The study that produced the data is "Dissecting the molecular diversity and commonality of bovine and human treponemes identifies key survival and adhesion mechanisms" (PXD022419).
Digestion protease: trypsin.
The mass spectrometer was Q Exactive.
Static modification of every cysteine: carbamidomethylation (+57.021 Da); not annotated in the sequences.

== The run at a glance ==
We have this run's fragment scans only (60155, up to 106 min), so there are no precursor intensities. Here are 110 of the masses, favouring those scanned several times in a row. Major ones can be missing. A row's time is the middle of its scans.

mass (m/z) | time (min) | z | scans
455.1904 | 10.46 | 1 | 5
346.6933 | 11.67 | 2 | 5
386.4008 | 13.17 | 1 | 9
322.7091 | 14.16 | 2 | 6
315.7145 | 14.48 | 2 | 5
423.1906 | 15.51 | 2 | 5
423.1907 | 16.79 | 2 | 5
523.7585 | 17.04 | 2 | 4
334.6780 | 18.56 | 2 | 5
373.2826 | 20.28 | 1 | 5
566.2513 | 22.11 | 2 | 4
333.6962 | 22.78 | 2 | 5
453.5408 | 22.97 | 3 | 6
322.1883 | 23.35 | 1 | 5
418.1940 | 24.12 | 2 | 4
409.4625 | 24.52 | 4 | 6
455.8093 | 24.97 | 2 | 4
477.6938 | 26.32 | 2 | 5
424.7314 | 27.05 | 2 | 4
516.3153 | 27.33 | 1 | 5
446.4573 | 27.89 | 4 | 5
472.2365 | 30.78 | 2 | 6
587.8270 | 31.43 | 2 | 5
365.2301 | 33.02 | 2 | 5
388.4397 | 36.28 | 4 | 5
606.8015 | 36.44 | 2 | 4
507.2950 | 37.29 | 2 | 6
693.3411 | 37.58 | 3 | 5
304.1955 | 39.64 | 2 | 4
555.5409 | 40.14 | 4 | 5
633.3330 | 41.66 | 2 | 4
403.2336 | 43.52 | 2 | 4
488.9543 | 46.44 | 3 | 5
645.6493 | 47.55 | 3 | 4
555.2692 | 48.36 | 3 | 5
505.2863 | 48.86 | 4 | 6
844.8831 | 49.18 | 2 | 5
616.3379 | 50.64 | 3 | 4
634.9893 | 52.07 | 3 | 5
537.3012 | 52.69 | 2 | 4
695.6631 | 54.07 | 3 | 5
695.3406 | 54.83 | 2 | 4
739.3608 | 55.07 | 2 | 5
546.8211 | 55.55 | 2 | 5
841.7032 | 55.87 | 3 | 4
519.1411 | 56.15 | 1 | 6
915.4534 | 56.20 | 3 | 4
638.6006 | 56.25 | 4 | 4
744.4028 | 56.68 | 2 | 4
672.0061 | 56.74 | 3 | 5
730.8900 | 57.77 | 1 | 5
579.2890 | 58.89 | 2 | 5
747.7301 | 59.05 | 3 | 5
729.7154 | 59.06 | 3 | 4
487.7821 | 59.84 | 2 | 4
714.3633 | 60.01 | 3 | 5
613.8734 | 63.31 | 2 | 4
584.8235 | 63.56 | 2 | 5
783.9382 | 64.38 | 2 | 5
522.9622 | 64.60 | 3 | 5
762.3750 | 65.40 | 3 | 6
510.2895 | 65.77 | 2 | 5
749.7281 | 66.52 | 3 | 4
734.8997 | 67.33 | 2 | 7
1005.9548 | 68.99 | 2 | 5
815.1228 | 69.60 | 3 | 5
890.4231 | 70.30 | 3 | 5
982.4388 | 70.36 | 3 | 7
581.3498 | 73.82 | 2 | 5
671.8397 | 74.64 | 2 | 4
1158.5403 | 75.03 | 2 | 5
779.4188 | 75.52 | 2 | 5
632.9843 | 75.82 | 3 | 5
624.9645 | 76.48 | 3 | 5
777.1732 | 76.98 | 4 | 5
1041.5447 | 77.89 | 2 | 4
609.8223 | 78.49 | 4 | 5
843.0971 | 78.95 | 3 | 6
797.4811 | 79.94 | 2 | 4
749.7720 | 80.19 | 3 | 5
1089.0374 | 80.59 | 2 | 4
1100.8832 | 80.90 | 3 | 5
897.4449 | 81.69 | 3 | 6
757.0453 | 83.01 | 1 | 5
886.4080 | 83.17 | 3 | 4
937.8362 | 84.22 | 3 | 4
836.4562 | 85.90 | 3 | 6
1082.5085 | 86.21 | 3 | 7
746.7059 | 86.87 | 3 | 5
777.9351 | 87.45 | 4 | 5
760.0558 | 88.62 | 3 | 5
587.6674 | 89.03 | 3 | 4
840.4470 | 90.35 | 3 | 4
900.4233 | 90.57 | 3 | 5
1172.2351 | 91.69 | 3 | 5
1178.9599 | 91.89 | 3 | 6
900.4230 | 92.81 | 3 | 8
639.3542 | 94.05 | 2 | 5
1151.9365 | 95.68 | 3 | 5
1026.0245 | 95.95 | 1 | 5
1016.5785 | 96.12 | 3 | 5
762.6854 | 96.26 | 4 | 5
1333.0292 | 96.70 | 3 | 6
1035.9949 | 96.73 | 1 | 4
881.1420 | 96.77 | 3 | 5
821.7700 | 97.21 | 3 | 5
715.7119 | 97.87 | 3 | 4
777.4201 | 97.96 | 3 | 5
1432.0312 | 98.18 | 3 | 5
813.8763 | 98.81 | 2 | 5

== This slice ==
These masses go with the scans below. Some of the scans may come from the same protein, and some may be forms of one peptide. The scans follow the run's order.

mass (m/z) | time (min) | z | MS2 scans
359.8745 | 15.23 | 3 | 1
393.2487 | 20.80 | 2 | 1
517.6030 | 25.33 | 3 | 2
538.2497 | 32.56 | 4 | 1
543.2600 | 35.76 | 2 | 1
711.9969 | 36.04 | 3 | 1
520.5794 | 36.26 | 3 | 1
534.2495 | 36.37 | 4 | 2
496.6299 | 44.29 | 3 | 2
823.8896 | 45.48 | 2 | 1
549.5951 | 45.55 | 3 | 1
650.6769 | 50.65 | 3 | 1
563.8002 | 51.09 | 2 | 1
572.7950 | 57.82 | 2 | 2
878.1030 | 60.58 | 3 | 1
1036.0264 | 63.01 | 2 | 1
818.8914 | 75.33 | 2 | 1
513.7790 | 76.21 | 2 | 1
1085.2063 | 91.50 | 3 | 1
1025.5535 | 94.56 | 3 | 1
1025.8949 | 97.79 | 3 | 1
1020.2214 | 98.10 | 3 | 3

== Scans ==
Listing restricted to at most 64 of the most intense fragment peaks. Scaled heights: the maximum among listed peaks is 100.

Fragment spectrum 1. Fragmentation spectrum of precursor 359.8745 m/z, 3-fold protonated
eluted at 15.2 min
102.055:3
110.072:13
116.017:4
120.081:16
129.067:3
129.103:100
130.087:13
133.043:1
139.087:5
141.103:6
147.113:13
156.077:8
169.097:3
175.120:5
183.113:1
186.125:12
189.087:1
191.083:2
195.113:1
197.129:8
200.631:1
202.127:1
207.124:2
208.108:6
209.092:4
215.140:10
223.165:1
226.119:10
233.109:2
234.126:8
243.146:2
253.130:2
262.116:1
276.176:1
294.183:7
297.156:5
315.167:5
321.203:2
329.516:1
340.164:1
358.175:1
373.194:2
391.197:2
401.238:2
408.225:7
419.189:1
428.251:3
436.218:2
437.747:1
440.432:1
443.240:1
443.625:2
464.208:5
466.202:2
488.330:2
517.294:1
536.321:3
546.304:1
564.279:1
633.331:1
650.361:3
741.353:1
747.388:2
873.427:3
First choice: GKEINKNFK
Assignment confidence: 99%
Other contenders: none
Source protein: 6-phospho-beta-glucosidase (bglA, A0A0B7GVP2, Treponema phagedenis)
Marked peaks:
102.055:3 "imm(E)"
110.072:13 "none"
116.017:4 "none"
120.081:16 "imm(F)"
129.067:3 "none"
129.103:100 "y1-H2O+"
130.087:13 "y1-NH3+"
133.043:1 "none"
139.087:5 "none"
141.103:6 "none"
147.113:13 "y1+"
156.077:8 "none"
169.097:3 "b2-NH3+"
175.120:5 "none"
183.113:1 "none"
186.125:12 "b2+"
189.087:1 "none"
191.083:2 "none"
195.113:1 "none"
197.129:8 "none"
200.631:1 "none"
202.127:1 "none"
207.124:2 "none"
208.108:6 "none"
209.092:4 "none"
215.140:10 "none"
223.165:1 "none"
226.119:10 "none"
233.109:2 "none"
234.126:8 "none"
243.146:2 "none"
253.130:2 "none"
262.116:1 "none"
276.176:1 "none"
294.183:7 "y2+"
297.156:5 "b3-H2O+"
315.167:5 "b3+"
321.203:2 "none"
329.516:1 "none"
340.164:1 "none"
358.175:1 "none"
373.194:2 "none"
391.197:2 "y3-NH3+"
401.238:2 "none"
408.225:7 "y3+"
419.189:1 "none"
428.251:3 "b4+"
436.218:2 "none"
437.747:1 "y7-H2O++"
440.432:1 "none"
443.240:1 "none"
443.625:2 "none"
464.208:5 "none"
466.202:2 "none"
488.330:2 "none"
517.294:1 "none"
536.321:3 "y4+"
546.304:1 "none"
564.279:1 "none"
633.331:1 "y5-NH3+"
650.361:3 "y5+"
741.353:1 "none"
747.388:2 "none"
873.427:3 "none"

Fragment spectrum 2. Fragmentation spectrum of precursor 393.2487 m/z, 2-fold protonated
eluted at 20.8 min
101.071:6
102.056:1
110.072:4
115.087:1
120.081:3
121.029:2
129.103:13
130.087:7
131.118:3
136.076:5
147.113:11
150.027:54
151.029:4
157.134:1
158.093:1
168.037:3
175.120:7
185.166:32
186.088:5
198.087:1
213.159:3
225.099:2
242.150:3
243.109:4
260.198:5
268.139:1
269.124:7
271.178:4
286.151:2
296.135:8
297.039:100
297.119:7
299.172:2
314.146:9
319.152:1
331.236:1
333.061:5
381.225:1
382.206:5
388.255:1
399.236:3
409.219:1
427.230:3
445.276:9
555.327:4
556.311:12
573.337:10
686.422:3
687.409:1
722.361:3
First choice: VIQGGAIK
Assignment confidence: 99%
Other contenders: none
Source protein: MOSC domain protein (FUT82_13405, A0A0B7GUE3, Treponema phagedenis)
Marked peaks:
101.071:6 "imm(Q)"
102.056:1 "none"
110.072:4 "none"
115.087:1 "none"
120.081:3 "none"
121.029:2 "none"
129.103:13 "y1-H2O+"
130.087:7 "y1-NH3+"
131.118:3 "none"
136.076:5 "none"
147.113:11 "y1+"
150.027:54 "none"
151.029:4 "none"
157.134:1 "none"
158.093:1 "none"
168.037:3 "none"
175.120:7 "none"
185.166:32 "a2+"
186.088:5 "internal-GGA"
198.087:1 "none"
213.159:3 "b2+"
225.099:2 "none"
242.150:3 "internal-GAI"
243.109:4 "internal-QGG"
260.198:5 "y2+"
268.139:1 "none"
269.124:7 "none"
271.178:4 "none"
286.151:2 "none"
296.135:8 "none"
297.039:100 "none"
297.119:7 "none"
299.172:2 "internal-IQG"
314.146:9 "internal-QGGA"
319.152:1 "none"
331.236:1 "y3+"
333.061:5 "none"
381.225:1 "none"
382.206:5 "none"
388.255:1 "y4+"
399.236:3 "none"
409.219:1 "none"
427.230:3 "none"
445.276:9 "y5+"
555.327:4 "none"
556.311:12 "y6-NH3+"
573.337:10 "y6+"
686.422:3 "y7+"
687.409:1 "none"
722.361:3 "none"

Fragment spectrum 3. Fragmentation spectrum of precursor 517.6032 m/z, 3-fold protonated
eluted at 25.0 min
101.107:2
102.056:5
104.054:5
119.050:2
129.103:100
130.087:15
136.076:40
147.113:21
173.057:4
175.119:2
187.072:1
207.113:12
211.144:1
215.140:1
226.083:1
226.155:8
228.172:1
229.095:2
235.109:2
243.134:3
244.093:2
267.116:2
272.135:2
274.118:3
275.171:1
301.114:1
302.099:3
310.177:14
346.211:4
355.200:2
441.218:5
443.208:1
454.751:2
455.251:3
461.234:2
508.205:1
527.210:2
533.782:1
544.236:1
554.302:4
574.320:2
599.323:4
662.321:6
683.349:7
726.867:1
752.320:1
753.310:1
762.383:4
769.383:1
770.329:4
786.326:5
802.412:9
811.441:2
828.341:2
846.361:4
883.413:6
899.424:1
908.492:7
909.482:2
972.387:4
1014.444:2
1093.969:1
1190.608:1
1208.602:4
First choice: VKDGENPKEIMYK
Assignment confidence: 99%
Other contenders: none
Source protein: 6-phospho-beta-glucosidase (bglA, A0A0B7GVP2, Treponema phagedenis)
Marked peaks:
101.107:2 "imm(K)"
102.056:5 "imm(E)"
104.054:5 "imm(M)"
119.050:2 "none"
129.103:100 "y1-H2O+"
130.087:15 "y1-NH3+"
136.076:40 "imm(Y)"
147.113:21 "y1+"
173.057:4 "none"
175.119:2 "none"
187.072:1 "none"
207.113:12 "none"
211.144:1 "b2-NH3+"
215.140:1 "none"
226.083:1 "none"
226.155:8 "none"
228.172:1 "b2+"
229.095:2 "none"
235.109:2 "none"
243.134:3 "none"
244.093:2 "none"
267.116:2 "none"
272.135:2 "none"
274.118:3 "none"
275.171:1 "none"
301.114:1 "internal-GEN"
302.099:3 "internal-DGE"
310.177:14 "y2+"
346.211:4 "none"
355.200:2 "internal-PKE"
441.218:5 "y3+"
443.208:1 "none"
454.751:2 "y7++"
455.251:3 "none"
461.234:2 "none"
508.205:1 "none"
527.210:2 "none"
533.782:1 "none"
544.236:1 "none"
554.302:4 "y4+"
574.320:2 "none"
599.323:4 "internal-PKEIM"
662.321:6 "y11++"
683.349:7 "y5+"
726.867:1 "none"
752.320:1 "none"
753.310:1 "none"
762.383:4 "internal-PKEIMY"
769.383:1 "none"
770.329:4 "none"
786.326:5 "none"
802.412:9 "none"
811.441:2 "y6+"
828.341:2 "none"
846.361:4 "none"
883.413:6 "none"
899.424:1 "none"
908.492:7 "y7+"
909.482:2 "none"
972.387:4 "none"
1014.444:2 "none"
1093.969:1 "none"
1190.608:1 "none"
1208.602:4 "y10+"

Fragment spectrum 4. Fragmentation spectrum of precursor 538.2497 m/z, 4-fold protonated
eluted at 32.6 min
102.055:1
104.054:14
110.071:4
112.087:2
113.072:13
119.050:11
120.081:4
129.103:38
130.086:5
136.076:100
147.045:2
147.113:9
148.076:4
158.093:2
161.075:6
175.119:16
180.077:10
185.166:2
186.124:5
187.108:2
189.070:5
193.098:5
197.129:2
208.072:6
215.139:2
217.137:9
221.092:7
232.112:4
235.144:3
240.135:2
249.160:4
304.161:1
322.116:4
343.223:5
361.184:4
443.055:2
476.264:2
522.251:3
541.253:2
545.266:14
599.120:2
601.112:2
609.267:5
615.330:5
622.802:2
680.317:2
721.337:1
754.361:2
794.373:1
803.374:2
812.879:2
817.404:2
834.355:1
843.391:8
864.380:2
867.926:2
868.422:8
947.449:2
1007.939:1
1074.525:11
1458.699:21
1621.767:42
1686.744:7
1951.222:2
First choice: YGMIYVDRDNEGKGTM[Oxidation]ER
Assignment confidence: 90%
Other contenders: none
Source protein: 6-phospho-beta-glucosidase (bglA, A0A0B7GVP2, Treponema phagedenis)
Marked peaks:
102.055:1 "imm(E)"
104.054:14 "imm(M)"
110.071:4 "none"
112.087:2 "imm(R-NH3)"
113.072:13 "none"
119.050:11 "none"
120.081:4 "none"
129.103:38 "none"
130.086:5 "none"
136.076:100 "imm(Y)"
147.045:2 "none"
147.113:9 "none"
148.076:4 "none"
158.093:2 "y1-NH3+"
161.075:6 "none"
175.119:16 "y1+"
180.077:10 "none"
185.166:2 "none"
186.124:5 "none"
187.108:2 "none"
189.070:5 "none"
193.098:5 "a2+"
197.129:2 "none"
208.072:6 "none"
215.139:2 "none"
217.137:9 "none"
221.092:7 "b2+"
232.112:4 "none"
235.144:3 "none"
240.135:2 "none"
249.160:4 "none"
304.161:1 "y2+"
322.116:4 "none"
343.223:5 "none"
361.184:4 "none"
443.055:2 "none"
476.264:2 "none"
522.251:3 "prec-CH4SO++++"
541.253:2 "none"
545.266:14 "y5-CH4SO+"
599.120:2 "none"
601.112:2 "none"
609.267:5 "y5+"
615.330:5 "none"
622.802:2 "none"
680.317:2 "none"
721.337:1 "none"
754.361:2 "none"
794.373:1 "none"
803.374:2 "none"
812.879:2 "none"
817.404:2 "none"
834.355:1 "none"
843.391:8 "none"
864.380:2 "none"
867.926:2 "none"
868.422:8 "none"
947.449:2 "none"
1007.939:1 "none"
1074.525:11 "none"
1458.699:21 "y13-CH4SO+"
1621.767:42 "y14-CH4SO+"
1686.744:7 "none"
1951.222:2 "none"

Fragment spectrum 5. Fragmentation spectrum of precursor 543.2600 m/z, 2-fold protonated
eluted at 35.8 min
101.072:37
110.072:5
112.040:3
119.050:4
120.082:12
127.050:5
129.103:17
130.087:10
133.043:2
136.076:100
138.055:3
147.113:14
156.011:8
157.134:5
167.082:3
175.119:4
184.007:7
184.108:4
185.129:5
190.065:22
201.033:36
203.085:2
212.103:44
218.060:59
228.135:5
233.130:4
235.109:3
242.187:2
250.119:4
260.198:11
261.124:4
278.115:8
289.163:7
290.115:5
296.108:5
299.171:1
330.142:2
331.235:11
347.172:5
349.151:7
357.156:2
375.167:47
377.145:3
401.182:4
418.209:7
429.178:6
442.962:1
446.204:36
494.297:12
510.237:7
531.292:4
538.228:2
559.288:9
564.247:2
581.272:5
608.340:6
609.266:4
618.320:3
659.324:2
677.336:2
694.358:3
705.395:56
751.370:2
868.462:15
First choice: GCYPNYALK
Assignment confidence: 99%
Other contenders: none
Source protein: 6-phospho-beta-glucosidase (bglA, A0A0B7GVP2, Treponema phagedenis)
Marked peaks:
101.072:37 "none"
110.072:5 "none"
112.040:3 "none"
119.050:4 "none"
120.082:12 "none"
127.050:5 "none"
129.103:17 "y1-H2O+"
130.087:10 "y1-NH3+"
133.043:2 "imm(C(cam))"
136.076:100 "imm(Y)"
138.055:3 "none"
147.113:14 "y1+"
156.011:8 "none"
157.134:5 "internal-AL-CO"
167.082:3 "none"
175.119:4 "none"
184.007:7 "none"
184.108:4 "internal-PN-CO"
185.129:5 "internal-AL"
190.065:22 "a2+"
201.033:36 "none"
203.085:2 "none"
212.103:44 "internal-PN"
218.060:59 "b2+"
228.135:5 "none"
233.130:4 "internal-YP-CO"
235.109:3 "internal-YA"
242.187:2 "y2-H2O+"
250.119:4 "internal-NY-CO"
260.198:11 "y2+"
261.124:4 "internal-YP"
278.115:8 "internal-NY"
289.163:7 "none"
290.115:5 "none"
296.108:5 "none"
299.171:1 "none"
330.142:2 "none"
331.235:11 "y3+"
347.172:5 "none"
349.151:7 "internal-NYA"
357.156:2 "none"
375.167:47 "internal-YPN"
377.145:3 "none"
401.182:4 "none"
418.209:7 "none"
429.178:6 "none"
442.962:1 "none"
446.204:36 "internal-PNYA"
494.297:12 "y4+"
510.237:7 "none"
531.292:4 "none"
538.228:2 "internal-YPNY"
559.288:9 "internal-PNYAL"
564.247:2 "none"
581.272:5 "none"
608.340:6 "y5+"
609.266:4 "none"
618.320:3 "none"
659.324:2 "none"
677.336:2 "none"
694.358:3 "none"
705.395:56 "y6+"
751.370:2 "none"
868.462:15 "y7+"

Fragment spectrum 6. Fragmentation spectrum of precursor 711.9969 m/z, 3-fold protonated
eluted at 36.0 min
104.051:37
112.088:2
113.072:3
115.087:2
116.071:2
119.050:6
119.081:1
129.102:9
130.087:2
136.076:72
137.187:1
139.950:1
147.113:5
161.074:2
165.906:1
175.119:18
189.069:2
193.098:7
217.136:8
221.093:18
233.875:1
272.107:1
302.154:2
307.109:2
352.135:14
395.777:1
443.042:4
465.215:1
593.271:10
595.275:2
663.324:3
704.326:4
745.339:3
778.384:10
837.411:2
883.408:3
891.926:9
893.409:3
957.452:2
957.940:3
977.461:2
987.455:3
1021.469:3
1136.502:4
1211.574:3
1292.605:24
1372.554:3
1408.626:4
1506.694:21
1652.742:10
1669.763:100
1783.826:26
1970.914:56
Relative to scan 4, the neutral mass is about 16.00 Da lighter. Shared peaks include that scan's b2+ and y1+. Moved by the same mass: scan 4's y5+ to 593.271.
First choice: YGMIYVDRDNEGKGTMER
Assignment confidence: 99%
Other contenders: none
Source protein: 6-phospho-beta-glucosidase (bglA, A0A0B7GVP2, Treponema phagedenis)
Marked peaks:
104.051:37 "imm(M)"
112.088:2 "imm(R-NH3)"
113.072:3 "none"
115.087:2 "none"
116.071:2 "none"
119.050:6 "none"
119.081:1 "none"
129.102:9 "none"
130.087:2 "none"
136.076:72 "imm(Y)"
137.187:1 "none"
139.950:1 "none"
147.113:5 "none"
161.074:2 "internal-GM-CO"
165.906:1 "none"
175.119:18 "y1+"
189.069:2 "internal-GM"
193.098:7 "a2+"
217.136:8 "none"
221.093:18 "b2+"
233.875:1 "none"
272.107:1 "none"
302.154:2 "internal-GMI"
307.109:2 "none"
352.135:14 "b3+"
395.777:1 "none"
443.042:4 "none"
465.215:1 "b4+"
593.271:10 "y5+"
595.275:2 "none"
663.324:3 "none"
704.326:4 "y12++"
745.339:3 "y13-NH3++"
778.384:10 "y7+"
837.411:2 "none"
883.408:3 "y15-NH3++"
891.926:9 "y15++"
893.409:3 "none"
957.452:2 "y16++"
957.940:3 "none"
977.461:2 "none"
987.455:3 "none"
1021.469:3 "y9+"
1136.502:4 "y10+"
1211.574:3 "none"
1292.605:24 "y11+"
1372.554:3 "none"
1408.626:4 "none"
1506.694:21 "y13+"
1652.742:10 "y14-NH3+"
1669.763:100 "y14+"
1783.826:26 "none"
1970.914:56 "y17+"

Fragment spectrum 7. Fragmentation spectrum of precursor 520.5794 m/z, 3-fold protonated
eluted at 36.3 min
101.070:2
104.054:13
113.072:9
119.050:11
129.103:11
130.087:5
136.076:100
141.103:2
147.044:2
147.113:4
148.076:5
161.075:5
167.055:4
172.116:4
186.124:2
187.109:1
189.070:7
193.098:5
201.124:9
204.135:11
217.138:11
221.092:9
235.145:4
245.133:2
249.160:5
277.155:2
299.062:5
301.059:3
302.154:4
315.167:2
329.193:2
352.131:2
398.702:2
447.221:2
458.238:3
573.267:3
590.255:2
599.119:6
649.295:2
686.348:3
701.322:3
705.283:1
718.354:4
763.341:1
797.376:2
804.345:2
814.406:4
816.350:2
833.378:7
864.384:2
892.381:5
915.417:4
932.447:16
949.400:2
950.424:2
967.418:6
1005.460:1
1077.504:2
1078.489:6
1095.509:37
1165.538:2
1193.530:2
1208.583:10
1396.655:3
Relative to scan 6, this peptide measures about 574.25 Da lighter. Recurring here: that scan's b2+ and b3+. Shifted by that mass: scan 6's y7+ to 204.135 (y2+ here), y9+ to 447.221 (y4+ here), y11+ to 718.354 (y6+ here), y13+ to 932.447 (y8+ here), y14+ to 1095.509 (y9+ here).
First choice: YGMIYVDRDNEGK
Assignment confidence: 99%
Other contenders: none
Source protein: 6-phospho-beta-glucosidase (bglA, A0A0B7GVP2, Treponema phagedenis)
Marked peaks:
101.070:2 "none"
104.054:13 "imm(M)"
113.072:9 "none"
119.050:11 "none"
129.103:11 "y1-H2O+"
130.087:5 "y1-NH3+"
136.076:100 "imm(Y)"
141.103:2 "none"
147.044:2 "none"
147.113:4 "y1+"
148.076:5 "none"
161.075:5 "internal-GM-CO"
167.055:4 "none"
172.116:4 "none"
186.124:2 "y2-H2O+"
187.109:1 "y2-NH3+"
189.070:7 "internal-GM"
193.098:5 "a2+"
201.124:9 "none"
204.135:11 "y2+"
217.138:11 "internal-MI-CO"
221.092:9 "b2+"
235.145:4 "none"
245.133:2 "internal-MI"
249.160:5 "internal-IY-CO"
277.155:2 "internal-IY"
299.062:5 "none"
301.059:3 "none"
302.154:4 "internal-GMI"
315.167:2 "y3-H2O+"
329.193:2 "none"
352.131:2 "b3+"
398.702:2 "none"
447.221:2 "y4+"
458.238:3 "none"
573.267:3 "none"
590.255:2 "none"
599.119:6 "none"
649.295:2 "none"
686.348:3 "none"
701.322:3 "y6-NH3+"
705.283:1 "none"
718.354:4 "y6+"
763.341:1 "none"
797.376:2 "none"
804.345:2 "none"
814.406:4 "none"
816.350:2 "y7-NH3+"
833.378:7 "y7+"
864.384:2 "none"
892.381:5 "none"
915.417:4 "y8-NH3+"
932.447:16 "y8+"
949.400:2 "none"
950.424:2 "none"
967.418:6 "none"
1005.460:1 "none"
1077.504:2 "y9-H2O+"
1078.489:6 "y9-NH3+"
1095.509:37 "y9+"
1165.538:2 "none"
1193.530:2 "none"
1208.583:10 "y10+"
1396.655:3 "y12+"

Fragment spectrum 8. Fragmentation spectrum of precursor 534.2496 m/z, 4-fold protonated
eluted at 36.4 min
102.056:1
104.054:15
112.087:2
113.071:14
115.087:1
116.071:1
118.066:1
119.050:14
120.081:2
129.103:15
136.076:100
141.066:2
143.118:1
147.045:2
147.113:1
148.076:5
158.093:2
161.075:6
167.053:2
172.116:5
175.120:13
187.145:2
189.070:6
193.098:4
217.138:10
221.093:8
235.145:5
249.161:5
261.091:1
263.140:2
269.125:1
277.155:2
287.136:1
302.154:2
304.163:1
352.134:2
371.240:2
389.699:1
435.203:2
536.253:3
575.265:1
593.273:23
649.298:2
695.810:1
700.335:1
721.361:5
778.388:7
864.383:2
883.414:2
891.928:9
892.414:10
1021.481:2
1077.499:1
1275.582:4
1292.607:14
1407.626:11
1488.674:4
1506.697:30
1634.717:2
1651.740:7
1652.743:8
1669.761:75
The same neutral mass as scan 6, in a different charge state and at about the same time. The peaks in common include that scan's y1+, y5+, y7+, y9+, y11+, y13+, y14+ and y15++.
First choice: YGMIYVDRDNEGKGTMER
Assignment confidence: 99%
Other contenders: none
Source protein: 6-phospho-beta-glucosidase (bglA, A0A0B7GVP2, Treponema phagedenis)
Marked peaks:
102.056:1 "imm(E)"
104.054:15 "imm(M)"
112.087:2 "imm(R-NH3)"
113.071:14 "none"
115.087:1 "none"
116.071:1 "none"
118.066:1 "none"
119.050:14 "none"
120.081:2 "none"
129.103:15 "none"
136.076:100 "imm(Y)"
141.066:2 "none"
143.118:1 "none"
147.045:2 "none"
147.113:1 "none"
148.076:5 "none"
158.093:2 "y1-NH3+"
161.075:6 "internal-GM-CO"
167.053:2 "none"
172.116:5 "none"
175.120:13 "y1+"
187.145:2 "none"
189.070:6 "internal-GM"
193.098:4 "a2+"
217.138:10 "none"
221.093:8 "b2+"
235.145:5 "internal-YV-CO"
249.161:5 "internal-IY-CO"
261.091:1 "internal-ME"
263.140:2 "internal-YV"
269.125:1 "none"
277.155:2 "internal-IY"
287.136:1 "y2-NH3+"
302.154:2 "internal-GMI"
304.163:1 "y2+"
352.134:2 "b3+"
371.240:2 "none"
389.699:1 "y7++"
435.203:2 "y3+"
536.253:3 "y4+"
575.265:1 "y5-H2O+"
593.273:23 "y5+"
649.298:2 "none"
695.810:1 "y12-NH3++"
700.335:1 "none"
721.361:5 "y6+"
778.388:7 "y7+"
864.383:2 "none"
883.414:2 "y15-NH3++"
891.928:9 "y15++"
892.414:10 "none"
1021.481:2 "y9+"
1077.499:1 "none"
1275.582:4 "y11-NH3+"
1292.607:14 "y11+"
1407.626:11 "y12+"
1488.674:4 "y13-H2O+"
1506.697:30 "y13+"
1634.717:2 "none"
1651.740:7 "y14-H2O+"
1652.743:8 "y14-NH3+"
1669.761:75 "y14+"

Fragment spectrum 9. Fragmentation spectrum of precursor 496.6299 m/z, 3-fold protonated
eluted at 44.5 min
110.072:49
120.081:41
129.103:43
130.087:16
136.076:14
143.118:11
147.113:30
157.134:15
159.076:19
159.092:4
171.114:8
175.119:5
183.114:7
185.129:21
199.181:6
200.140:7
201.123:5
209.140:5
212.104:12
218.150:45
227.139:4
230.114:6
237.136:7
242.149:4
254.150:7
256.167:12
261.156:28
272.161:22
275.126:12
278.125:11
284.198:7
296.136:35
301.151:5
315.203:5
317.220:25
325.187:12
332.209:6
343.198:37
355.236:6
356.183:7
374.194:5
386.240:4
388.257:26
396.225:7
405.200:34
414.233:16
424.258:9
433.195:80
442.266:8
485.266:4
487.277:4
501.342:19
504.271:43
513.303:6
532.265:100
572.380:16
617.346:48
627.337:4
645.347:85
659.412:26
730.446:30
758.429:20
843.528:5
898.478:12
First choice: SAHHVLLASALAVAK
Assignment confidence: 99%
Other contenders: none
Source protein: 6-phospho-beta-glucosidase (bglA, A0A0B7GVP2, Treponema phagedenis)
Marked peaks:
110.072:49 "imm(H)"
120.081:41 "none"
129.103:43 "y1-H2O+"
130.087:16 "y1-NH3+"
136.076:14 "none"
143.118:11 "internal-AV-CO"
147.113:30 "y1+"
157.134:15 "internal-LA-CO"
159.076:19 "b2+"
159.092:4 "none"
171.114:8 "internal-AV"
175.119:5 "none"
183.114:7 "none"
185.129:21 "internal-LA"
199.181:6 "none"
200.140:7 "y2-H2O+"
201.123:5 "y2-NH3+"
209.140:5 "internal-HV-CO"
212.104:12 "internal-ASA-H2O"
218.150:45 "y2+"
227.139:4 "none"
230.114:6 "internal-ASA"
237.136:7 "internal-HV"
242.149:4 "internal-AVA"
254.150:7 "internal-LAS-H2O"
256.167:12 "internal-ALA"
261.156:28 "none"
272.161:22 "internal-LAS"
275.126:12 "internal-HH"
278.125:11 "b3-H2O+"
284.198:7 "internal-LAV"
296.136:35 "b3+"
301.151:5 "none"
315.203:5 "none"
317.220:25 "y3+"
325.187:12 "none"
332.209:6 "none"
343.198:37 "internal-LASA"
355.236:6 "internal-ALAV"
356.183:7 "none"
374.194:5 "internal-HHV"
386.240:4 "none"
388.257:26 "y4+"
396.225:7 "none"
405.200:34 "a4+"
414.233:16 "none"
424.258:9 "none"
433.195:80 "b4+"
442.266:8 "none"
485.266:4 "b10-H2O++"
487.277:4 "internal-HHVL"
501.342:19 "y5+"
504.271:43 "a5+"
513.303:6 "none"
532.265:100 "b5+"
572.380:16 "y6+"
617.346:48 "none"
627.337:4 "b6-H2O+"
645.347:85 "b6+"
659.412:26 "y7+"
730.446:30 "y8+"
758.429:20 "b7+"
843.528:5 "y9+"
898.478:12 "none"

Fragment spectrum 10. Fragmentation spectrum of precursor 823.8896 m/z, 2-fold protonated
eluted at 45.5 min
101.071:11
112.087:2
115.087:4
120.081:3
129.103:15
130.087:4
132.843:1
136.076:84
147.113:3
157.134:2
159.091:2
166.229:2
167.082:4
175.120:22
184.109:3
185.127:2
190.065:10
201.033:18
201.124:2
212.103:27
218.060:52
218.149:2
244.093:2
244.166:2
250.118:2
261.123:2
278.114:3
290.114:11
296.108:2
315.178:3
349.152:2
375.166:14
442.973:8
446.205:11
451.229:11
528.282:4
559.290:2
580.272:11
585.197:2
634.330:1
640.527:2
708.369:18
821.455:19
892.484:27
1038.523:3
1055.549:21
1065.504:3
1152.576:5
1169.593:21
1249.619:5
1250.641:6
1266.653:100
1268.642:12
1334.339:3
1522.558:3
Against scan 5, this peptide measures about 561.26 Da heavier. Shared peaks include scan 5's b2+. Moved by the same mass: that scan's y1+ to 708.369 (y5+ here), y2+ to 821.455 (y6+ here), y3+ to 892.484 (y7+ here), y4+ to 1055.549 (y8+ here), y5+ to 1169.593 (y9+ here).
First choice: GCYPNYALKEFER
Assignment confidence: 99%
Other contenders: none
Source protein: 6-phospho-beta-glucosidase (bglA, A0A0B7GVP2, Treponema phagedenis)
Marked peaks:
101.071:11 "none"
112.087:2 "imm(R-NH3)"
115.087:4 "none"
120.081:3 "imm(F)"
129.103:15 "none"
130.087:4 "none"
132.843:1 "none"
136.076:84 "imm(Y)"
147.113:3 "none"
157.134:2 "internal-AL-CO"
159.091:2 "none"
166.229:2 "none"
167.082:4 "none"
175.120:22 "y1+"
184.109:3 "internal-PN-CO"
185.127:2 "internal-AL"
190.065:10 "a2+"
201.033:18 "none"
201.124:2 "none"
212.103:27 "internal-PN"
218.060:52 "b2+"
218.149:2 "none"
244.093:2 "none"
244.166:2 "none"
250.118:2 "internal-NY-CO"
261.123:2 "internal-YP"
278.114:3 "internal-NY"
290.114:11 "none"
296.108:2 "none"
315.178:3 "none"
349.152:2 "internal-NYA"
375.166:14 "internal-YPN"
442.973:8 "none"
446.205:11 "internal-PNYA"
451.229:11 "y3+"
528.282:4 "y8++"
559.290:2 "internal-PNYAL"
580.272:11 "y4+"
585.197:2 "none"
634.330:1 "none"
640.527:2 "none"
708.369:18 "y5+"
821.455:19 "y6+"
892.484:27 "y7+"
1038.523:3 "y8-NH3+"
1055.549:21 "y8+"
1065.504:3 "none"
1152.576:5 "y9-NH3+"
1169.593:21 "y9+"
1249.619:5 "y10-NH3+"
1250.641:6 "none"
1266.653:100 "y10+"
1268.642:12 "none"
1334.339:3 "none"
1522.558:3 "none"

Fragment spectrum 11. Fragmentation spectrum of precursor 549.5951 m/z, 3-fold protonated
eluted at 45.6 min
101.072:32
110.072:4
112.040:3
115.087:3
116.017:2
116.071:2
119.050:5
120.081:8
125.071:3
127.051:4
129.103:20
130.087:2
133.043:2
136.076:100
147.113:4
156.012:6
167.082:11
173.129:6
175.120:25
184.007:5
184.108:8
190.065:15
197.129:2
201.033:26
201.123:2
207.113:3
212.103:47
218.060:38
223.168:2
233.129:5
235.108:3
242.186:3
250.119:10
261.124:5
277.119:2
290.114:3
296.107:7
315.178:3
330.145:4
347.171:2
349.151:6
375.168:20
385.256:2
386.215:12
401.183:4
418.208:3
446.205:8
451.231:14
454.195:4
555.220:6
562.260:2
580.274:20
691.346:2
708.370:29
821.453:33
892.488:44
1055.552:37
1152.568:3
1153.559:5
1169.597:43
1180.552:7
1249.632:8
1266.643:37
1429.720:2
The same neutral mass as scan 10, at another charge and at about the same time. Recurring here: scan 10's y3+, y4+, y5+, y6+, y7+, y8+, y9+ and y10+.
First choice: GCYPNYALKEFER
Assignment confidence: 99%
Other contenders: none
Source protein: 6-phospho-beta-glucosidase (bglA, A0A0B7GVP2, Treponema phagedenis)
Marked peaks:
101.072:32 "none"
110.072:4 "none"
112.040:3 "none"
115.087:3 "none"
116.017:2 "none"
116.071:2 "none"
119.050:5 "none"
120.081:8 "imm(F)"
125.071:3 "none"
127.051:4 "none"
129.103:20 "none"
130.087:2 "none"
133.043:2 "imm(C(cam))"
136.076:100 "imm(Y)"
147.113:4 "none"
156.012:6 "none"
167.082:11 "none"
173.129:6 "none"
175.120:25 "y1+"
184.007:5 "none"
184.108:8 "internal-PN-CO"
190.065:15 "a2+"
197.129:2 "none"
201.033:26 "none"
201.123:2 "none"
207.113:3 "internal-YA-CO"
212.103:47 "internal-PN"
218.060:38 "b2+"
223.168:2 "none"
233.129:5 "internal-YP-CO"
235.108:3 "internal-YA"
242.186:3 "internal-LK"
250.119:10 "none"
261.124:5 "internal-YP"
277.119:2 "internal-EF"
290.114:3 "none"
296.107:7 "none"
315.178:3 "none"
330.145:4 "none"
347.171:2 "none"
349.151:6 "internal-NYA"
375.168:20 "internal-YPN"
385.256:2 "none"
386.215:12 "none"
401.183:4 "none"
418.208:3 "none"
446.205:8 "internal-PNYA"
451.231:14 "y3+"
454.195:4 "none"
555.220:6 "none"
562.260:2 "y4-H2O+"
580.274:20 "y4+"
691.346:2 "y5-NH3+"
708.370:29 "y5+"
821.453:33 "y6+"
892.488:44 "y7+"
1055.552:37 "y8+"
1152.568:3 "y9-NH3+"
1153.559:5 "none"
1169.597:43 "y9+"
1180.552:7 "none"
1249.632:8 "y10-NH3+"
1266.643:37 "y10+"
1429.720:2 "y11+"

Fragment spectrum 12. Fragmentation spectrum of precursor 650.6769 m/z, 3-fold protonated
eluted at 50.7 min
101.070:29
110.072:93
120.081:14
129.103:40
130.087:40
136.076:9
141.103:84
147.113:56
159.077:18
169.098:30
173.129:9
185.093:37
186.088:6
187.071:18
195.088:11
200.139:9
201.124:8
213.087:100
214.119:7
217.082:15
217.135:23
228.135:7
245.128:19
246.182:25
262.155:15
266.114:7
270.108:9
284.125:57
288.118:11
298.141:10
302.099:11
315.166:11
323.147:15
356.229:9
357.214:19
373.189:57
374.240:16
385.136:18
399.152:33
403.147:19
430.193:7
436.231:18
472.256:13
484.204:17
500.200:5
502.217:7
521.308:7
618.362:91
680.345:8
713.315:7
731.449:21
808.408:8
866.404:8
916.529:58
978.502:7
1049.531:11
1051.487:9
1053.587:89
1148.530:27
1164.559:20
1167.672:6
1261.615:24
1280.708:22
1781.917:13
First choice: APDADTVNIHGQLPFQVK
Assignment confidence: 99%
Other contenders: none
Source protein: 6-phospho-beta-glucosidase (bglA, A0A0B7GVP2, Treponema phagedenis)
Marked peaks:
101.070:29 "imm(Q)"
110.072:93 "imm(H)"
120.081:14 "imm(F)"
129.103:40 "y1-H2O+"
130.087:40 "y1-NH3+"
136.076:9 "none"
141.103:84 "a2+"
147.113:56 "y1+"
159.077:18 "internal-DA-CO"
169.098:30 "b2+"
173.129:9 "internal-TV-CO"
185.093:37 "internal-PD-CO"
186.088:6 "internal-GQ"
187.071:18 "internal-DA"
195.088:11 "internal-HG"
200.139:9 "internal-NI-CO"
201.124:8 "internal-TV"
213.087:100 "internal-PD"
214.119:7 "internal-VN"
217.082:15 "internal-DT"
217.135:23 "internal-PF-CO"
228.135:7 "internal-NI"
245.128:19 "internal-PF"
246.182:25 "y2+"
262.155:15 "none"
266.114:7 "b3-H2O+"
270.108:9 "internal-ADT-H2O"
284.125:57 "b3+"
288.118:11 "internal-ADT"
298.141:10 "none"
302.099:11 "internal-DAD"
315.166:11 "internal-TVN"
323.147:15 "internal-HGQ"
356.229:9 "y3-H2O+"
357.214:19 "y3-NH3+"
373.189:57 "internal-PFQ"
374.240:16 "y3+"
385.136:18 "none"
399.152:33 "internal-PDAD"
403.147:19 "internal-DADT"
430.193:7 "internal-DTVN"
436.231:18 "internal-IHGQ"
472.256:13 "internal-PFQV"
484.204:17 "none"
500.200:5 "internal-PDADT"
502.217:7 "none"
521.308:7 "y4+"
618.362:91 "y5+"
680.345:8 "none"
713.315:7 "none"
731.449:21 "y6+"
808.408:8 "none"
866.404:8 "none"
916.529:58 "y8+"
978.502:7 "none"
1049.531:11 "none"
1051.487:9 "none"
1053.587:89 "y9+"
1148.530:27 "none"
1164.559:20 "none"
1167.672:6 "none"
1261.615:24 "none"
1280.708:22 "y11+"
1781.917:13 "y16+"

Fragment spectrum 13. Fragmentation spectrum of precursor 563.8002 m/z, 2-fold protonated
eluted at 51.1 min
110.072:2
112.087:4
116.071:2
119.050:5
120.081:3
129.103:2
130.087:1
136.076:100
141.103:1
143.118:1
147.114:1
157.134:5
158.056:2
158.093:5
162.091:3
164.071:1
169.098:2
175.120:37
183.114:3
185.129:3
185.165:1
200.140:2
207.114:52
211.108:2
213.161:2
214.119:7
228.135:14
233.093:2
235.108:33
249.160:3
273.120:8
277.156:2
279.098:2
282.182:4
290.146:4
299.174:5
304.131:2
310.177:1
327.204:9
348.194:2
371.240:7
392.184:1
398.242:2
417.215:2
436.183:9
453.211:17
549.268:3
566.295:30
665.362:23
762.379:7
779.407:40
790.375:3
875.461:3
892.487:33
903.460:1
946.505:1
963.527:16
First choice: YALNVLYDR
Assignment confidence: 99%
Other contenders: none
Source protein: 6-phospho-beta-glucosidase (bglA, A0A0B7GVP2, Treponema phagedenis)
Marked peaks:
110.072:2 "none"
112.087:4 "imm(R-NH3)"
116.071:2 "none"
119.050:5 "none"
120.081:3 "none"
129.103:2 "none"
130.087:1 "none"
136.076:100 "imm(Y)"
141.103:1 "none"
143.118:1 "none"
147.114:1 "none"
157.134:5 "internal-AL-CO"
158.056:2 "none"
158.093:5 "y1-NH3+"
162.091:3 "none"
164.071:1 "none"
169.098:2 "none"
175.120:37 "y1+"
183.114:3 "none"
185.129:3 "internal-AL"
185.165:1 "internal-VL-CO"
200.140:2 "internal-LN-CO"
207.114:52 "a2+"
211.108:2 "none"
213.161:2 "internal-VL"
214.119:7 "internal-NV"
228.135:14 "internal-LN"
233.093:2 "none"
235.108:33 "b2+"
249.160:3 "internal-LY-CO"
273.120:8 "y2-NH3+"
277.156:2 "internal-LY"
279.098:2 "internal-YD"
282.182:4 "none"
290.146:4 "y2+"
299.174:5 "internal-ALN"
304.131:2 "none"
310.177:1 "none"
327.204:9 "internal-LNV"
348.194:2 "b3+"
371.240:7 "none"
392.184:1 "internal-LYD"
398.242:2 "internal-ALNV"
417.215:2 "none"
436.183:9 "y3-NH3+"
453.211:17 "y3+"
549.268:3 "y4-NH3+"
566.295:30 "y4+"
665.362:23 "y5+"
762.379:7 "y6-NH3+"
779.407:40 "y6+"
790.375:3 "none"
875.461:3 "y7-NH3+"
892.487:33 "y7+"
903.460:1 "none"
946.505:1 "y8-NH3+"
963.527:16 "y8+"

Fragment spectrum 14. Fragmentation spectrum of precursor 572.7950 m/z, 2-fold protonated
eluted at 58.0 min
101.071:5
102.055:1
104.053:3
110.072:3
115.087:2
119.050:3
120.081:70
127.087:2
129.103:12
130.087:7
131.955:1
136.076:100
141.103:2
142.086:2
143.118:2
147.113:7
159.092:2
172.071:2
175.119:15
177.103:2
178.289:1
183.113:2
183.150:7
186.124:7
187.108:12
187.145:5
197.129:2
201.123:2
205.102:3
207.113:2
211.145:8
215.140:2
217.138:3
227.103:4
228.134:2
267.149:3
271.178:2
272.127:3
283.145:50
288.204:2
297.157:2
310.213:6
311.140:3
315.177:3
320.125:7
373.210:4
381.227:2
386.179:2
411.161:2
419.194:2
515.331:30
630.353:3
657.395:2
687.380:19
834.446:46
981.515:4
First choice: YFFGDVQIR
Assignment confidence: 99%
Other contenders: none
Source protein: 6-phospho-beta-glucosidase (bglA, A0A0B7GVP2, Treponema phagedenis)
Marked peaks:
101.071:5 "imm(Q)"
102.055:1 "none"
104.053:3 "none"
110.072:3 "none"
115.087:2 "none"
119.050:3 "none"
120.081:70 "imm(F)"
127.087:2 "none"
129.103:12 "none"
130.087:7 "none"
131.955:1 "none"
136.076:100 "imm(Y)"
141.103:2 "none"
142.086:2 "none"
143.118:2 "none"
147.113:7 "none"
159.092:2 "none"
172.071:2 "none"
175.119:15 "y1+"
177.103:2 "none"
178.289:1 "none"
183.113:2 "none"
183.150:7 "none"
186.124:7 "none"
187.108:12 "none"
187.145:5 "none"
197.129:2 "none"
201.123:2 "none"
205.102:3 "none"
207.113:2 "none"
211.145:8 "none"
215.140:2 "none"
217.138:3 "none"
227.103:4 "none"
228.134:2 "internal-VQ"
267.149:3 "none"
271.178:2 "y2-NH3+"
272.127:3 "internal-GDV"
283.145:50 "a2+"
288.204:2 "y2+"
297.157:2 "none"
310.213:6 "none"
311.140:3 "b2+"
315.177:3 "none"
320.125:7 "internal-FGD"
373.210:4 "none"
381.227:2 "none"
386.179:2 "none"
411.161:2 "none"
419.194:2 "internal-FGDV"
515.331:30 "y4+"
630.353:3 "y5+"
657.395:2 "none"
687.380:19 "y6+"
834.446:46 "y7+"
981.515:4 "y8+"

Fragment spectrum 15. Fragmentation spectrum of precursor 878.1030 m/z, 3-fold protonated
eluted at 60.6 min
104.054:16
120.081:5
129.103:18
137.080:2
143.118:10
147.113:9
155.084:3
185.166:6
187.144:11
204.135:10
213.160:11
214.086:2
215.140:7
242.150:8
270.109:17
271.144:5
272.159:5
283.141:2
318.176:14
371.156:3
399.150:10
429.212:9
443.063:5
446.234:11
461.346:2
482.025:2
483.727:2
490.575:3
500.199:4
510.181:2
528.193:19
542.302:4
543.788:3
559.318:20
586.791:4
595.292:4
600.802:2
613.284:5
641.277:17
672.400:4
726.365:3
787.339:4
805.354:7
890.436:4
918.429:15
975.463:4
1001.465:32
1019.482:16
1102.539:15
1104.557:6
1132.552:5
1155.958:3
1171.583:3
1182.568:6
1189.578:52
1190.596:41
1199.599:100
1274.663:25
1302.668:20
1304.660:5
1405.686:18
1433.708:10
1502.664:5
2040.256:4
First choice: EFERENITIGIMPGDEEILQNGK
Assignment confidence: 99%
Other contenders: none
Source protein: 6-phospho-beta-glucosidase (bglA, A0A0B7GVP2, Treponema phagedenis)
Marked peaks:
104.054:16 "imm(M)"
120.081:5 "imm(F)"
129.103:18 "y1-H2O+"
137.080:2 "none"
143.118:10 "none"
147.113:9 "y1+"
155.084:3 "none"
185.166:6 "none"
187.144:11 "internal-IT-CO"
204.135:10 "y2+"
213.160:11 "none"
214.086:2 "none"
215.140:7 "internal-IT"
242.150:8 "internal-LQ"
270.109:17 "internal-PGD"
271.144:5 "none"
272.159:5 "internal-TIG"
283.141:2 "none"
318.176:14 "y3+"
371.156:3 "none"
399.150:10 "internal-PGDE"
429.212:9 "y4-NH3+"
443.063:5 "none"
446.234:11 "y4+"
461.346:2 "none"
482.025:2 "none"
483.727:2 "none"
490.575:3 "none"
500.199:4 "none"
510.181:2 "none"
528.193:19 "internal-PGDEE"
542.302:4 "y5-NH3+"
543.788:3 "none"
559.318:20 "y5+"
586.791:4 "b10-NH3++"
595.292:4 "b10++"
600.802:2 "none"
613.284:5 "none"
641.277:17 "internal-PGDEEI"
672.400:4 "y6+"
726.365:3 "none"
787.339:4 "b6-H2O+"
805.354:7 "b6+"
890.436:4 "a7+"
918.429:15 "b7+"
975.463:4 "none"
1001.465:32 "b8-H2O+"
1019.482:16 "b8+"
1102.539:15 "y10+"
1104.557:6 "none"
1132.552:5 "b9+"
1155.958:3 "none"
1171.583:3 "b10-H2O+"
1182.568:6 "y11-NH3+"
1189.578:52 "b10+"
1190.596:41 "none"
1199.599:100 "y11+"
1274.663:25 "none"
1302.668:20 "b11+"
1304.660:5 "none"
1405.686:18 "none"
1433.708:10 "b12+"
1502.664:5 "none"
2040.256:4 "none"

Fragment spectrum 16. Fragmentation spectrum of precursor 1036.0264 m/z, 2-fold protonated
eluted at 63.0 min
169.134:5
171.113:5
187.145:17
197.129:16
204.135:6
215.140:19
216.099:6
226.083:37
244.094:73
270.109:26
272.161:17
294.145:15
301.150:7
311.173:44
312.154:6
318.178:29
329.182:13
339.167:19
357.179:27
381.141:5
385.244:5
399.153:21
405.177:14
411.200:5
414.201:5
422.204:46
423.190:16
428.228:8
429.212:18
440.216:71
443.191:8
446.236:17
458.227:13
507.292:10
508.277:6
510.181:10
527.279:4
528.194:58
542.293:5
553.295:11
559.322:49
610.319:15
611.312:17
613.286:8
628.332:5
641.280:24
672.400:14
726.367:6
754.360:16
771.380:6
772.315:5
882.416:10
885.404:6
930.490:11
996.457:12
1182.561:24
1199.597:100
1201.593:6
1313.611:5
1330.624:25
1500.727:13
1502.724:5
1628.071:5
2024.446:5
Against scan 15, the neutral mass is about 561.25 Da lighter. Shared peaks include that scan's y2+, y3+, y4+, y5+, y6+ and y11+. Moved by the same mass: that scan's b7+ to 357.179 (b3+ here), b8+ to 458.227 (b4+ here), b10+ to 628.332 (b6+ here).
First choice: ENITIGIMPGDEEILQNGK
Assignment confidence: 99%
Other contenders: none
Source protein: 6-phospho-beta-glucosidase (bglA, A0A0B7GVP2, Treponema phagedenis)
Marked peaks:
169.134:5 "none"
171.113:5 "internal-IG"
187.145:17 "internal-IT-CO"
197.129:16 "internal-IT-H2O"
204.135:6 "y2+"
215.140:19 "internal-IT"
216.099:6 "a2+"
226.083:37 "b2-H2O+"
244.094:73 "b2+"
270.109:26 "internal-PGD"
272.161:17 "internal-TIG"
294.145:15 "none"
301.150:7 "y3-NH3+"
311.173:44 "none"
312.154:6 "none"
318.178:29 "y3+"
329.182:13 "a3+"
339.167:19 "b3-H2O+"
357.179:27 "b3+"
381.141:5 "none"
385.244:5 "internal-ITIG"
399.153:21 "internal-PGDE"
405.177:14 "none"
411.200:5 "none"
414.201:5 "none"
422.204:46 "none"
423.190:16 "none"
428.228:8 "y4-H2O+"
429.212:18 "y4-NH3+"
440.216:71 "b4-H2O+"
443.191:8 "none"
446.236:17 "y4+"
458.227:13 "b4+"
507.292:10 "none"
508.277:6 "none"
510.181:10 "none"
527.279:4 "none"
528.194:58 "internal-PGDEE"
542.293:5 "y5-NH3+"
553.295:11 "b5-H2O+"
559.322:49 "y5+"
610.319:15 "b6-H2O+"
611.312:17 "b6-NH3+"
613.286:8 "none"
628.332:5 "b6+"
641.280:24 "internal-PGDEEI"
672.400:14 "y6+"
726.367:6 "none"
754.360:16 "none"
771.380:6 "none"
772.315:5 "none"
882.416:10 "none"
885.404:6 "none"
930.490:11 "y8+"
996.457:12 "none"
1182.561:24 "y11-NH3+"
1199.597:100 "y11+"
1201.593:6 "none"
1313.611:5 "y12-NH3+"
1330.624:25 "y12+"
1500.727:13 "y14+"
1502.724:5 "none"
1628.071:5 "none"
2024.446:5 "none"

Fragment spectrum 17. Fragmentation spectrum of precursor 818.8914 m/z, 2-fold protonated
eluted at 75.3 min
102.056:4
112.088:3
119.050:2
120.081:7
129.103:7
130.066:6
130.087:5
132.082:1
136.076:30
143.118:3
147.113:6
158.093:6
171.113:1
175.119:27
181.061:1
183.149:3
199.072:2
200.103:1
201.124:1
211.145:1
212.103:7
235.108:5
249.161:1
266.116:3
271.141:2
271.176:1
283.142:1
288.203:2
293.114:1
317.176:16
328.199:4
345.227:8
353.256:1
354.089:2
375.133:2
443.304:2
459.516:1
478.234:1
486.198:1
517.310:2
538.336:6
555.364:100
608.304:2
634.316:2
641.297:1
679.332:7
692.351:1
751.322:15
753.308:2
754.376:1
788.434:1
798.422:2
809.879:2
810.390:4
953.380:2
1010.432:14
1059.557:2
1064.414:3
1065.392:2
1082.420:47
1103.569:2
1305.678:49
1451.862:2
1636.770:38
First choice: ESDWGWAIDPIGLR with a sodium ion in place of a proton (+21.982 Da); the site is not settled
Assignment confidence: 40%
Other contenders: none
Source protein: 6-phospho-beta-glucosidase (bglA, A0A0B7GVP2, Treponema phagedenis), if the peptide is right
Marked peaks:
102.056:4 "a1+"
112.088:3 "imm(R-NH3)"
119.050:2 "none"
120.081:7 "none"
129.103:7 "none"
130.066:6 "none"
130.087:5 "none"
132.082:1 "none"
136.076:30 "none"
143.118:3 "internal-IG-CO"
147.113:6 "none"
158.093:6 "y1-NH3+"
171.113:1 "internal-IG"
175.119:27 "y1+"
181.061:1 "none"
183.149:3 "internal-PI-CO"
199.072:2 "b2-H2O+"
200.103:1 "none"
201.124:1 "none"
211.145:1 "internal-PI"
212.103:7 "none"
235.108:5 "none"
249.161:1 "none"
266.116:3 "none"
271.141:2 "none"
271.176:1 "y2-NH3+"
283.142:1 "none"
288.203:2 "y2+"
293.114:1 "none"
317.176:16 "none"
328.199:4 "y3-NH3+"
345.227:8 "y3+"
353.256:1 "none"
354.089:2 "none"
375.133:2 "none"
443.304:2 "none"
459.516:1 "none"
478.234:1 "none"
486.198:1 "none"
517.310:2 "none"
538.336:6 "y5-NH3+"
555.364:100 "y5+"
608.304:2 "none"
634.316:2 "none"
641.297:1 "none"
679.332:7 "none"
692.351:1 "none"
751.322:15 "none"
753.308:2 "none"
754.376:1 "y13++"
788.434:1 "y7-NH3+"
798.422:2 "none"
809.879:2 "prec-H2O++"
810.390:4 "prec-NH3++"
953.380:2 "none"
1010.432:14 "none"
1059.557:2 "none"
1064.414:3 "b9-H2O+"
1065.392:2 "none"
1082.420:47 "b9+"
1103.569:2 "none"
1305.678:49 "y11+"
1451.862:2 "none"
1636.770:38 "none"

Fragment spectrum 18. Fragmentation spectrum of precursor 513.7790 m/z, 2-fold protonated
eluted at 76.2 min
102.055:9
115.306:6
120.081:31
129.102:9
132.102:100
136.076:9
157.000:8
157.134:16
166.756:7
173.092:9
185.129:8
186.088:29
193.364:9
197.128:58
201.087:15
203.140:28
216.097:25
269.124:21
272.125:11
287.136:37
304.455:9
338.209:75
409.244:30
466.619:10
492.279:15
First choice: [Gln->pyro-Glu]-QIIATNAEAL
Assignment confidence: 90%
Other contenders: none
Source protein: 6-phospho-beta-glucosidase (bglA, A0A0B7GVP2, Treponema phagedenis)
Marked peaks:
102.055:9 "imm(E)"
115.306:6 "none"
120.081:31 "none"
129.102:9 "none"
132.102:100 "y1+"
136.076:9 "none"
157.000:8 "none"
157.134:16 "none"
166.756:7 "none"
173.092:9 "internal-AT"
185.129:8 "y2-H2O+"
186.088:29 "internal-NA"
193.364:9 "none"
197.128:58 "a2+"
201.087:15 "internal-AE"
203.140:28 "y2+"
216.097:25 "internal-TN"
269.124:21 "internal-ATN-H2O"
272.125:11 "internal-AEA"
287.136:37 "internal-ATN"
304.455:9 "none"
338.209:75 "b3+"
409.244:30 "b4+"
466.619:10 "none"
492.279:15 "b5-H2O+"

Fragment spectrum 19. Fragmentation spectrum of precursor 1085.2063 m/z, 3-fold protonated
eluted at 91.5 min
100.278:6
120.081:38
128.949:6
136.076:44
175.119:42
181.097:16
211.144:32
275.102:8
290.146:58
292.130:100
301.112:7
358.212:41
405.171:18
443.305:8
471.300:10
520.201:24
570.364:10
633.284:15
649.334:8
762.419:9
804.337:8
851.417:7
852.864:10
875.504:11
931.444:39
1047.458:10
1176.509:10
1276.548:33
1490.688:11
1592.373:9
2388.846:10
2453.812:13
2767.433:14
First choice: YQIPLFIVENGFGAVDTLTEDGQILDDDR
Assignment confidence: 90%
Other contenders: none
Source protein: 6-phospho-beta-glucosidase (bglA, A0A0B7GVP2, Treponema phagedenis)
Marked peaks:
100.278:6 "none"
120.081:38 "imm(F)"
128.949:6 "none"
136.076:44 "imm(Y)"
175.119:42 "y1+"
181.097:16 "none"
211.144:32 "internal-IP"
275.102:8 "b2-NH3+"
290.146:58 "y2+"
292.130:100 "b2+"
301.112:7 "internal-ENG"
358.212:41 "internal-PLF"
405.171:18 "y3+"
443.305:8 "none"
471.300:10 "internal-IPLF"
520.201:24 "y4+"
570.364:10 "internal-PLFIV"
633.284:15 "y5+"
649.334:8 "none"
762.419:9 "b6+"
804.337:8 "none"
851.417:7 "none"
852.864:10 "none"
875.504:11 "b7+"
931.444:39 "y8+"
1047.458:10 "none"
1176.509:10 "none"
1276.548:33 "none"
1490.688:11 "y13+"
1592.373:9 "none"
2388.846:10 "none"
2453.812:13 "none"
2767.433:14 "none"

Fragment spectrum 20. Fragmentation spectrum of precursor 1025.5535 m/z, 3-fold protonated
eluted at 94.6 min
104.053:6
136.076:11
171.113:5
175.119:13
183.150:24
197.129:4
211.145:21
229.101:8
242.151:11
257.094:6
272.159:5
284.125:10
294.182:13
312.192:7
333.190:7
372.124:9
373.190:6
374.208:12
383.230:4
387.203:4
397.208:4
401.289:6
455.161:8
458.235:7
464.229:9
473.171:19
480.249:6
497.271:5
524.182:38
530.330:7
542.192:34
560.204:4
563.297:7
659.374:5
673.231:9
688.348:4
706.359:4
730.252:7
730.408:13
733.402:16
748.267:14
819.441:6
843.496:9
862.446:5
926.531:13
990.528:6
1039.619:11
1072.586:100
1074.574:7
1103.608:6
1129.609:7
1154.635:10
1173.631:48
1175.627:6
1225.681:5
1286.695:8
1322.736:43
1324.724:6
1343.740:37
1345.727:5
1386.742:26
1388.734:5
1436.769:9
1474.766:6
First choice: IGAMLSFVPIYPLTANPADIM[Oxidation]LAEELIR
Assignment confidence: 90%
Other contenders: none
Source protein: 6-phospho-beta-glucosidase (bglA, A0A0B7GVP2, Treponema phagedenis)
Marked peaks:
104.053:6 "imm(M)"
136.076:11 "imm(Y)"
171.113:5 "b2+"
175.119:13 "y1+"
183.150:24 "none"
197.129:4 "none"
211.145:21 "none"
229.101:8 "none"
242.151:11 "b3+"
257.094:6 "none"
272.159:5 "none"
284.125:10 "none"
294.182:13 "none"
312.192:7 "none"
333.190:7 "none"
372.124:9 "none"
373.190:6 "b4+"
374.208:12 "none"
383.230:4 "none"
387.203:4 "none"
397.208:4 "none"
401.289:6 "y3+"
455.161:8 "none"
458.235:7 "none"
464.229:9 "none"
473.171:19 "none"
480.249:6 "none"
497.271:5 "none"
524.182:38 "none"
530.330:7 "y4+"
542.192:34 "none"
560.204:4 "none"
563.297:7 "none"
659.374:5 "y5+"
673.231:9 "none"
688.348:4 "none"
706.359:4 "none"
730.252:7 "none"
730.408:13 "y6+"
733.402:16 "none"
748.267:14 "none"
819.441:6 "b8+"
843.496:9 "y7+"
862.446:5 "none"
926.531:13 "y8-CH4SO+"
990.528:6 "y8+"
1039.619:11 "y9-CH4SO+"
1072.586:100 "none"
1074.574:7 "none"
1103.608:6 "y9+"
1129.609:7 "none"
1154.635:10 "y10-CH4SO+"
1173.631:48 "none"
1175.627:6 "none"
1225.681:5 "y11-CH4SO+"
1286.695:8 "none"
1322.736:43 "y12-CH4SO+"
1324.724:6 "none"
1343.740:37 "none"
1345.727:5 "none"
1386.742:26 "y12+"
1388.734:5 "none"
1436.769:9 "y13-CH4SO+"
1474.766:6 "none"
Probable co-eluting peptide: CIDTSMGLTPLEGLVMGTR [z=2] - 333.190 is y3+, 464.229 is y4+, 563.297 is y5+, 733.402 is y7+, 862.446 is y8+, 1072.586 is y10+, 1173.631 is y11+, 1343.740 is y13+

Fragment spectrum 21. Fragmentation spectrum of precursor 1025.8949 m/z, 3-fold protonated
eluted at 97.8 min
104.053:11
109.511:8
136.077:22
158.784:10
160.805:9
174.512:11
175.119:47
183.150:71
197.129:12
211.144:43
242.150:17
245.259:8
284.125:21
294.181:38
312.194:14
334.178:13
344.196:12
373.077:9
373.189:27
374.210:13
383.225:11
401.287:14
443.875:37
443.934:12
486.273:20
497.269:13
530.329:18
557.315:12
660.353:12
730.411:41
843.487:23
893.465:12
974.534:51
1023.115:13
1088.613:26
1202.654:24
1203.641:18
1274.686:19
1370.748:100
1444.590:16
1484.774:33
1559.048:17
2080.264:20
First choice: IGAMLSFVP[Oxidation]IYPLTANPADIMLAEELIR selected as M+1
Assignment confidence: 45%
Other contenders: IGAMLSFVPIYP[Oxidation]LTANPADIMLAEELIR selected as M+1 (prob. 40%); IGAM[Oxidation]LSFVPIYPLTANPADIMLAEELIR selected as M+1 (prob. 5%)
Localization is not certain.
Source protein: 6-phospho-beta-glucosidase (bglA, A0A0B7GVP2, Treponema phagedenis)
Marked peaks, assuming the first:
104.053:11 "imm(M)"
109.511:8 "none"
136.077:22 "imm(Y)"
158.784:10 "none"
160.805:9 "none"
174.512:11 "none"
175.119:47 "y1+"
183.150:71 "internal-PL-CO"
197.129:12 "none"
211.144:43 "internal-PL"
242.150:17 "b3+"
245.259:8 "none"
284.125:21 "internal-PAD"
294.181:38 "internal-PLT-H2O"
312.194:14 "internal-PLT"
334.178:13 "internal-SFV"
344.196:12 "none"
373.077:9 "none"
373.189:27 "b4+"
374.210:13 "internal-IYP"
383.225:11 "none"
401.287:14 "y3+"
443.875:37 "none"
443.934:12 "none"
486.273:20 "b5+"
497.269:13 "internal-PLTAN"
530.329:18 "y4+"
557.315:12 "none"
660.353:12 "none"
730.411:41 "y6+"
843.487:23 "y7+"
893.465:12 "none"
974.534:51 "y8+"
1023.115:13 "none"
1088.613:26 "none"
1202.654:24 "y10+"
1203.641:18 "none"
1274.686:19 "none"
1370.748:100 "y12+"
1444.590:16 "none"
1484.774:33 "y13+"
1559.048:17 "none"
2080.264:20 "none"

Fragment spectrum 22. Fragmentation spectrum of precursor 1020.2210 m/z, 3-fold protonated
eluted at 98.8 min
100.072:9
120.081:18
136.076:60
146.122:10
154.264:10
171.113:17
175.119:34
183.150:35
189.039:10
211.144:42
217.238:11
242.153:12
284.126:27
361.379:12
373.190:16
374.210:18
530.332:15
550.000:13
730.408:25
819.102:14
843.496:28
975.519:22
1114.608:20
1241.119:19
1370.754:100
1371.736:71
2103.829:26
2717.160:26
Against scan 20, this peptide measures about 16.00 Da lighter. Recurring here: that scan's b2+, b3+, b4+, y1+, y4+, y6+ and y7+. Shifted by that mass: scan 20's y12+ to 1370.754.
First choice: IGAMLSFVPIYPLTANPADIMLAEELIR
Assignment confidence: 90%
Other contenders: none
Source protein: 6-phospho-beta-glucosidase (bglA, A0A0B7GVP2, Treponema phagedenis)
Marked peaks:
100.072:9 "none"
120.081:18 "imm(F)"
136.076:60 "imm(Y)"
146.122:10 "none"
154.264:10 "none"
171.113:17 "b2+"
175.119:34 "y1+"
183.150:35 "internal-PI-CO"
189.039:10 "none"
211.144:42 "internal-PI"
217.238:11 "none"
242.153:12 "b3+"
284.126:27 "internal-PAD"
361.379:12 "none"
373.190:16 "b4+"
374.210:18 "internal-PIY"
530.332:15 "y4+"
550.000:13 "none"
730.408:25 "y6+"
819.102:14 "none"
843.496:28 "y7+"
975.519:22 "none"
1114.608:20 "none"
1241.119:19 "none"
1370.754:100 "y12+"
1371.736:71 "none"
2103.829:26 "none"
2717.160:26 "none"

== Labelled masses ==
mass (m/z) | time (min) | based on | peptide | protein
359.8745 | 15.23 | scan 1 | GKEINKNFK | bglA
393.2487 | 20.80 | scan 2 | VIQGGAIK | MOSC domain protein (A0A0B7GUE3)
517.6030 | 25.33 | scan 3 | VKDGENPKEIMYK | bglA
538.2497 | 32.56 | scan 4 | YGMIYVDRDNEGKGTM[Oxidation]ER | bglA
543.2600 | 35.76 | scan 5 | GCYPNYALK | bglA
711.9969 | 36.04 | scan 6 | YGMIYVDRDNEGKGTMER | bglA
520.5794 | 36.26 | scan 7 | YGMIYVDRDNEGK | bglA
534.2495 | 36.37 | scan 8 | YGMIYVDRDNEGKGTMER | bglA
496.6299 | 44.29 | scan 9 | SAHHVLLASALAVAK | bglA
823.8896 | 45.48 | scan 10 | GCYPNYALKEFER | bglA
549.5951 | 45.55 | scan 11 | GCYPNYALKEFER | bglA
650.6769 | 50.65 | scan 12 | APDADTVNIHGQLPFQVK | bglA
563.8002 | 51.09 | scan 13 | YALNVLYDR | bglA
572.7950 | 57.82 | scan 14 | YFFGDVQIR | bglA
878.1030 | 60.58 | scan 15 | EFERENITIGIMPGDEEILQNGK | bglA
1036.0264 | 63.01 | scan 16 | ENITIGIMPGDEEILQNGK | bglA
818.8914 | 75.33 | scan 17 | ESDWGWAIDPIGLR plus a sodium ion in place of a proton (+21.982 Da), site not determined (only a guess) | bglA, if the peptide is right
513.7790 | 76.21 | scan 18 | [Gln->pyro-Glu]-QIIATNAEAL | bglA
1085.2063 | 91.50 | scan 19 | YQIPLFIVENGFGAVDTLTEDGQILDDDR | bglA
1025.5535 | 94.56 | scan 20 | IGAMLSFVPIYPLTANPADIM[Oxidation]LAEELIR | bglA
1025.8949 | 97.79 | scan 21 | IGAMLSFVP[Oxidation]IYPLTANPADIMLAEELIR selected as M+1 (site uncertain) | bglA
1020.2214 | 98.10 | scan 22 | IGAMLSFVPIYPLTANPADIMLAEELIR | bglA

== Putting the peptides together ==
- Scans 1, 3, 4, 5, 6, 7, 8, 9, 10, 11, 12, 13, 14, 15, 16, 18, 19, 20, 21 and 22: 15 peptides of 6-phospho-beta-glucosidase (bglA, A0A0B7GVP2, Treponema phagedenis). These scans cover residues 194-258, 261-301, 321-338, 358-395, 440-457 and 468-477 of its 477 residues. Scan 17 may belong here too.